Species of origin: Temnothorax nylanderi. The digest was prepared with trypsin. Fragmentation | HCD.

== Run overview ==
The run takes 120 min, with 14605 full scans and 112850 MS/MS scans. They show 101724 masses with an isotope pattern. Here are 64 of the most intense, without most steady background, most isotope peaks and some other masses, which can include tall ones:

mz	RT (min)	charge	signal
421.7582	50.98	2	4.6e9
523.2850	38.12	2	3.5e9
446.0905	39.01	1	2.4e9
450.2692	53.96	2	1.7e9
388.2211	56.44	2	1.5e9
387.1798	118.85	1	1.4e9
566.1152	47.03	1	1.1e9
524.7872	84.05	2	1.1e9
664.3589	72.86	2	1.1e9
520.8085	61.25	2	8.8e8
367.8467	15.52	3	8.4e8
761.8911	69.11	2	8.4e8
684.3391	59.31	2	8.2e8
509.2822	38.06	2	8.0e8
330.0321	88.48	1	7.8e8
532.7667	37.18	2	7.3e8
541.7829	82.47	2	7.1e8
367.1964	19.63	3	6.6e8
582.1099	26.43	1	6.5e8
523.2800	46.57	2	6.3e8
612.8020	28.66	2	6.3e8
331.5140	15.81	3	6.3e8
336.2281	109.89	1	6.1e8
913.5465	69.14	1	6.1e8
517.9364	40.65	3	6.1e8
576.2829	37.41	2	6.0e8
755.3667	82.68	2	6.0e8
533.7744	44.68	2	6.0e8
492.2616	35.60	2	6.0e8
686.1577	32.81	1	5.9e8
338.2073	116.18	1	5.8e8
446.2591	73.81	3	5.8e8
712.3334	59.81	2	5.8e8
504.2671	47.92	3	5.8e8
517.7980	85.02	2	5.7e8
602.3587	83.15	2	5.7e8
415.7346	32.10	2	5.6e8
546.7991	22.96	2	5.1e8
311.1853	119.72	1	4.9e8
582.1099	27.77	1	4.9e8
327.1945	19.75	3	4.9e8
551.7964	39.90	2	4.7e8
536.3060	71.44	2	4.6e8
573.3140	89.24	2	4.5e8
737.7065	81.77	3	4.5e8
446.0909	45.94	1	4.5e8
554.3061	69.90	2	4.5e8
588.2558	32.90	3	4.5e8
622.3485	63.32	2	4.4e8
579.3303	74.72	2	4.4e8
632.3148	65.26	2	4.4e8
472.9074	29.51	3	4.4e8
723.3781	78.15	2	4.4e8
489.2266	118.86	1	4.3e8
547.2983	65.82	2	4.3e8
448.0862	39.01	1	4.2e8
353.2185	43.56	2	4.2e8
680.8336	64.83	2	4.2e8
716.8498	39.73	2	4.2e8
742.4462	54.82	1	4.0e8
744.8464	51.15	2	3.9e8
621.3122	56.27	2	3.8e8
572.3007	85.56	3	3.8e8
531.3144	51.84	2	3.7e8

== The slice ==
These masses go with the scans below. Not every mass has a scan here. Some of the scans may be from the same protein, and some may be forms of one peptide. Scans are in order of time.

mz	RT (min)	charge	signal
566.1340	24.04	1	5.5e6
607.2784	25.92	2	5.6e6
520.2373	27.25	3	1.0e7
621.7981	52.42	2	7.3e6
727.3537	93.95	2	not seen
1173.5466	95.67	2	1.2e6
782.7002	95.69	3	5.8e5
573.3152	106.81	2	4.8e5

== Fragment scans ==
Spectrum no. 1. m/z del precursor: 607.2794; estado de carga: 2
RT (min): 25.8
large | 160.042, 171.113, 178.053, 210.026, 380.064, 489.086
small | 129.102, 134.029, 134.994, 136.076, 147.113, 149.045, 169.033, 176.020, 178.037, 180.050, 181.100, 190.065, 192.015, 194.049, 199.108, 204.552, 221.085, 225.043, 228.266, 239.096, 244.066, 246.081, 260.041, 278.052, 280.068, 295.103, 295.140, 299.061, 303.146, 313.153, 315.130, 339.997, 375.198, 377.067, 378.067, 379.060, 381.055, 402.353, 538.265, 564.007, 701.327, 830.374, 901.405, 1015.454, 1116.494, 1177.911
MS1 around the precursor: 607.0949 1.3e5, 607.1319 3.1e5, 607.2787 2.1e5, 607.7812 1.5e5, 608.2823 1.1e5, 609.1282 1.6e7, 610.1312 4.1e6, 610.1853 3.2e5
Proposed peptides:
  PTNAEYYNGGK, 99%
Protein: Transferrin (DBV15_00836, A0A4S2KKH7, Temnothorax longispinosus)
Ion assignments:
y(1) 147.11
y(4) 375.20
y(5) 538.27
y(6) 701.33
y(7) 830.37
y(8) 901.41
y(9) 1015.45
y(10) 1116.49
b(2) 199.11
b(3) 313.15
y(1)-H2O 129.10
b(2)-H2O 181.10
b(3)-H2O 295.14
a(2) 171.11
imm. Y 136.08

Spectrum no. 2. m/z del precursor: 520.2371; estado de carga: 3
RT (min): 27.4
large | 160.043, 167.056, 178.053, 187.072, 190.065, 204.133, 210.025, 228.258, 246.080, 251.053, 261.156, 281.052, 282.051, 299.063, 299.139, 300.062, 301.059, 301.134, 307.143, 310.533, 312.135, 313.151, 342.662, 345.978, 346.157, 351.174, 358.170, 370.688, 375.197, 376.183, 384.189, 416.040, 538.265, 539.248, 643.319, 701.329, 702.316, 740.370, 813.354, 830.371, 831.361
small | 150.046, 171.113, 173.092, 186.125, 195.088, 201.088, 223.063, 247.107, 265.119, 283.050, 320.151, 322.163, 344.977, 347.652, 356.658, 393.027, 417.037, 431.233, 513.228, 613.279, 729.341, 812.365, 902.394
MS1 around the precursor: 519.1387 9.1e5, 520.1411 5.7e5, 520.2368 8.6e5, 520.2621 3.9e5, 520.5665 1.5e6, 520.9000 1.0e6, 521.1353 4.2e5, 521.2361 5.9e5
Against scan 1, this peptide measures about 345.15 Da heavier. Shared peaks include scan 1's y(4), y(5), y(6) and y(7).
Proposed peptides:
  [+57.0215]-C[+57.0215]KPTNAEYYNGGK, 65%
  C[+57.0215]K[+57.0215]PTNAEYYNGGK, 5%
  anything else, 30%
Same sequence; the site is what is uncertain.
Protein: Transferrin (DBV15_00836, A0A4S2KKH7, Temnothorax longispinosus), if the peptide is right
Ion assignments for the leading candidate:
y(2) 204.13
y(3) 261.16
y(4) 375.20
y(5) 538.27
y(6) 701.33
y(7) 830.37
b(2) 346.16
b(6) 729.34
y(2)-H2O 186.13
y(4)-NH3 358.17
y(7)-H2O 812.37
y(7)-NH3 813.35
b(6)-NH3(2+) 356.66
a(1) 190.07

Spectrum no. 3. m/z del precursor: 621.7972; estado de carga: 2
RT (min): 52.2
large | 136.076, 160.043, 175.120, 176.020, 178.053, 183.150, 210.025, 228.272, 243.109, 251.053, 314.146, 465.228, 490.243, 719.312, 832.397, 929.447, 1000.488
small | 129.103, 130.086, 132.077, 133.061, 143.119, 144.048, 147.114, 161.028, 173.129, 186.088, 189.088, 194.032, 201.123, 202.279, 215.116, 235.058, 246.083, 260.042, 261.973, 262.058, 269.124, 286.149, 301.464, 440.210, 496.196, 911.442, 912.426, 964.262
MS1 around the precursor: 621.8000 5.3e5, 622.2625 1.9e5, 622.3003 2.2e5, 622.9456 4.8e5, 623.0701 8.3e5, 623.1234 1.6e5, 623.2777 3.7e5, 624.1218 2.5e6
Proposed peptides:
  GGQAPINDWER, 99%
Protein: Transferrin (DBV15_00836, A0A4S2KKH7, Temnothorax longispinosus)
Ion assignments:
y(1) 175.12
y(3) 490.24
y(5) 719.31
y(6) 832.40
y(7) 929.45
y(7)(2+) 465.23
y(8) 1000.49
b(3) 243.11
b(4) 314.15
y(2)-H2O 286.15
y(7)-H2O 911.44
y(7)-NH3 912.43
a(3) 215.12
internal-GQ 186.09

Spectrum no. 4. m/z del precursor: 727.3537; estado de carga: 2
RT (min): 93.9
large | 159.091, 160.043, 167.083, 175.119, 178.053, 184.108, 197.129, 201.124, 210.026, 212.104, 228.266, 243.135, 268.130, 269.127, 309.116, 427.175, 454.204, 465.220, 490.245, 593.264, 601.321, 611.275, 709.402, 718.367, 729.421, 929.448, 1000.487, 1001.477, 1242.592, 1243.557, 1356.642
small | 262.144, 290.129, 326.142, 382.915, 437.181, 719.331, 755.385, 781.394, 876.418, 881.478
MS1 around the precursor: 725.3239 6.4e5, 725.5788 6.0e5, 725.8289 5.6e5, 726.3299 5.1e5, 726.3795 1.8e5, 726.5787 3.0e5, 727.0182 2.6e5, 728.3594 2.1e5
Relative to scan 3, this peptide measures about 211.11 Da heavier. Shared peaks include scan 3's y(1), y(3), y(7), y(7)(2+) and y(8).
Proposed peptides:
  PNGGQAPINDWER, 90%
Protein: Transferrin (DBV15_00836, A0A4S2KKH7, Temnothorax longispinosus)
Ion assignments:
y(1) 175.12
y(3) 490.25
y(7) 929.45
y(7)(2+) 465.22
y(8) 1000.49
y(11) 1242.59
y(12) 1356.64
b(2) 212.10
b(3) 269.13
b(4) 326.14
b(5) 454.20
b(4)-NH3 309.12
b(5)-NH3 437.18
a(2) 184.11
imm. W 159.09

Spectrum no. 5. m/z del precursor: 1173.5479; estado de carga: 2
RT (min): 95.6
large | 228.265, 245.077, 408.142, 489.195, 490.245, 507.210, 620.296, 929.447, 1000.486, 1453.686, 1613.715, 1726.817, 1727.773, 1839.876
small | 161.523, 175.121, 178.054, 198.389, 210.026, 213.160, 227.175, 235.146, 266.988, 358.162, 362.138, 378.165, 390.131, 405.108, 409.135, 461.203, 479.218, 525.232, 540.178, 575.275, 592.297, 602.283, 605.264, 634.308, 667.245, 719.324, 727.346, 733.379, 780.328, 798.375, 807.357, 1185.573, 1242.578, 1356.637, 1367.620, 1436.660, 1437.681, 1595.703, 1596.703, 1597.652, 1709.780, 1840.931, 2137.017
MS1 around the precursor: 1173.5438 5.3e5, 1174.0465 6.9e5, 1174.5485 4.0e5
Relative to scan 4, this peptide measures about 892.39 Da heavier. The peaks in common include that scan's y(1), y(3), y(7), y(8), y(11) and y(12).
Proposed peptides:
  EDYVLLC[+57.0215]PNGGQAPINDWER, 99%
Protein: Transferrin (DBV15_00836, A0A4S2KKH7, Temnothorax longispinosus)
Ion assignments:
y(1) 175.12
y(3) 490.25
y(4) 605.26
y(5) 719.32
y(7) 929.45
y(8) 1000.49
y(10) 1185.57
y(11) 1242.58
y(12) 1356.64
y(13) 1453.69
y(13)(2+) 727.35
y(14) 1613.72
y(14)(2+) 807.36
y(15) 1726.82
y(16) 1839.88
b(2) 245.08
b(3) 408.14
b(4) 507.21
b(5) 620.30
b(6) 733.38
y(13)-NH3 1436.66
y(14)-H2O 1595.70
y(14)-NH3 1596.70
y(15)-NH3 1709.78
b(3)-H2O 390.13
b(4)-H2O 489.20
b(5)-H2O 602.28
a(4) 479.22
a(5) 592.30
internal-VL 213.16
internal-LL 227.18
internal-DYV 378.17

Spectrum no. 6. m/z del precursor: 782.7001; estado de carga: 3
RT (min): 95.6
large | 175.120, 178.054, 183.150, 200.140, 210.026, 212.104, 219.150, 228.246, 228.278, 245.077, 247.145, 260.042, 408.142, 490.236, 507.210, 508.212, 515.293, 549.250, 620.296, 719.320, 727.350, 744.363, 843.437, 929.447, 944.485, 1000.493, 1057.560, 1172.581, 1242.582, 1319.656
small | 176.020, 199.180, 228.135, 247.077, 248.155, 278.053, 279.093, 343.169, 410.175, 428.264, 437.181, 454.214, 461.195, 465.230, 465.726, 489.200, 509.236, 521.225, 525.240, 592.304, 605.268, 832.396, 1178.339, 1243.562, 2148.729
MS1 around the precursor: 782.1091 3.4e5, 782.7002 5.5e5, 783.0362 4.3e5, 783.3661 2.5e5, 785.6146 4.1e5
The same neutral mass as scan 5, at another charge and at about the same time. Recurring here: scan 5's y(1), y(3), y(4), y(5), y(7), y(8), y(11) and y(13)(2+).
Proposed peptides:
  EDYVLLC[+57.0215]PNGGQAPINDWER, 99%
Protein: Transferrin (DBV15_00836, A0A4S2KKH7, Temnothorax longispinosus)
Ion assignments:
y(1) 175.12
y(3) 490.24
y(4) 605.27
y(5) 719.32
y(6) 832.40
y(7) 929.45
y(7)(2+) 465.23
y(8) 1000.49
y(11) 1242.58
y(13)(2+) 727.35
b(2) 245.08
b(3) 408.14
b(4) 507.21
b(5) 620.30
b(4)-H2O 489.20
a(5) 592.30
internal-PNGGQA 525.24

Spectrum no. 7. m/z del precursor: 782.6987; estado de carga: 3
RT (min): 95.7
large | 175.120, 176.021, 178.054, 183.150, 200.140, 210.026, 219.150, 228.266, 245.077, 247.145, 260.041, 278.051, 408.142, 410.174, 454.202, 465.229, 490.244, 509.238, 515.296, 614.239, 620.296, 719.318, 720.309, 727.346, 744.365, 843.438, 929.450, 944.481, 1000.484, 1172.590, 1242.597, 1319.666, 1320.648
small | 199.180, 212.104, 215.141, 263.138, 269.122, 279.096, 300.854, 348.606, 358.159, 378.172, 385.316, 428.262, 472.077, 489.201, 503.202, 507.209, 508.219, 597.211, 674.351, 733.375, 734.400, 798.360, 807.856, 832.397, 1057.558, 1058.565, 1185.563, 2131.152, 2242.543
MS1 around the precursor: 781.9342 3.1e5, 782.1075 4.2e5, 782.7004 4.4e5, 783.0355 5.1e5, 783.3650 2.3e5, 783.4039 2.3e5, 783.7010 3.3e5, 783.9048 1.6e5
Same precursor as scan 6 and at about the same time. Recurring here: scan 6's y(3), y(5), y(6), y(7), y(7)(2+), y(8), y(11) and y(13)(2+).
Proposed peptides:
  EDYVLLC[+57.0215]PNGGQAPINDWER, 99%
Protein: Transferrin (DBV15_00836, A0A4S2KKH7, Temnothorax longispinosus)
Ion assignments:
y(1) 175.12
y(3) 490.24
y(5) 719.32
y(6) 832.40
y(7) 929.45
y(7)(2+) 465.23
y(8) 1000.48
y(10) 1185.56
y(11) 1242.60
y(13)(2+) 727.35
b(2) 245.08
b(3) 408.14
b(4) 507.21
b(5) 620.30
b(6) 733.38
y(14)-H2O(2+) 798.36
b(4)-H2O 489.20

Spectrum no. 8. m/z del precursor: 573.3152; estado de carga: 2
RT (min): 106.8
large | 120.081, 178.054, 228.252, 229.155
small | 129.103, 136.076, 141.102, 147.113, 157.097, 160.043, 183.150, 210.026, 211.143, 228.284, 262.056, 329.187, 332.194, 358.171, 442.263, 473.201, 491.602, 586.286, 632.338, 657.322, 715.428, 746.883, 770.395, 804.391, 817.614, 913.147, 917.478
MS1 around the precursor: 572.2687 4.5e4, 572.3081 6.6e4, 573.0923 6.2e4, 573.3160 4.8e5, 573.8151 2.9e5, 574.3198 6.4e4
Proposed peptides:
  DGKGDIAFLPL, 99%
Protein: Transferrin (DBV15_00836, A0A4S2KKH7, Temnothorax longispinosus)
Ion assignments:
y(2) 229.16
b(4) 358.17
b(5) 473.20
b(6) 586.29
b(7) 657.32
b(8) 804.39
b(9) 917.48
y(2)-H2O 211.14
imm. F 120.08

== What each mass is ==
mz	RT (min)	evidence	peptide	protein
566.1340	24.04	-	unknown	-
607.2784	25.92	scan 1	PTNAEYYNGGK	Transferrin (A0A4S2KKH7)
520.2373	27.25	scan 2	[+57.0215]-C[+57.0215]KPTNAEYYNGGK (uncertain)	Transferrin (A0A4S2KKH7), if the peptide is right
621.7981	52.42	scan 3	GGQAPINDWER	Transferrin (A0A4S2KKH7)
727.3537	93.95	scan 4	PNGGQAPINDWER	Transferrin (A0A4S2KKH7)
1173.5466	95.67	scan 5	EDYVLLC[+57.0215]PNGGQAPINDWER	Transferrin (A0A4S2KKH7)
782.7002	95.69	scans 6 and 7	EDYVLLC[+57.0215]PNGGQAPINDWER	Transferrin (A0A4S2KKH7)
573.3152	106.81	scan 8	DGKGDIAFLPL	Transferrin (A0A4S2KKH7)

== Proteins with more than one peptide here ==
- Scans 1, 3, 4, 5, 6, 7 and 8: 5 peptides of Transferrin (DBV15_00836, A0A4S2KKH7, Temnothorax longispinosus). These scans cover residues 560-570, 578-588 and 605-624 of its 711 residues. Scan 2 may belong here too.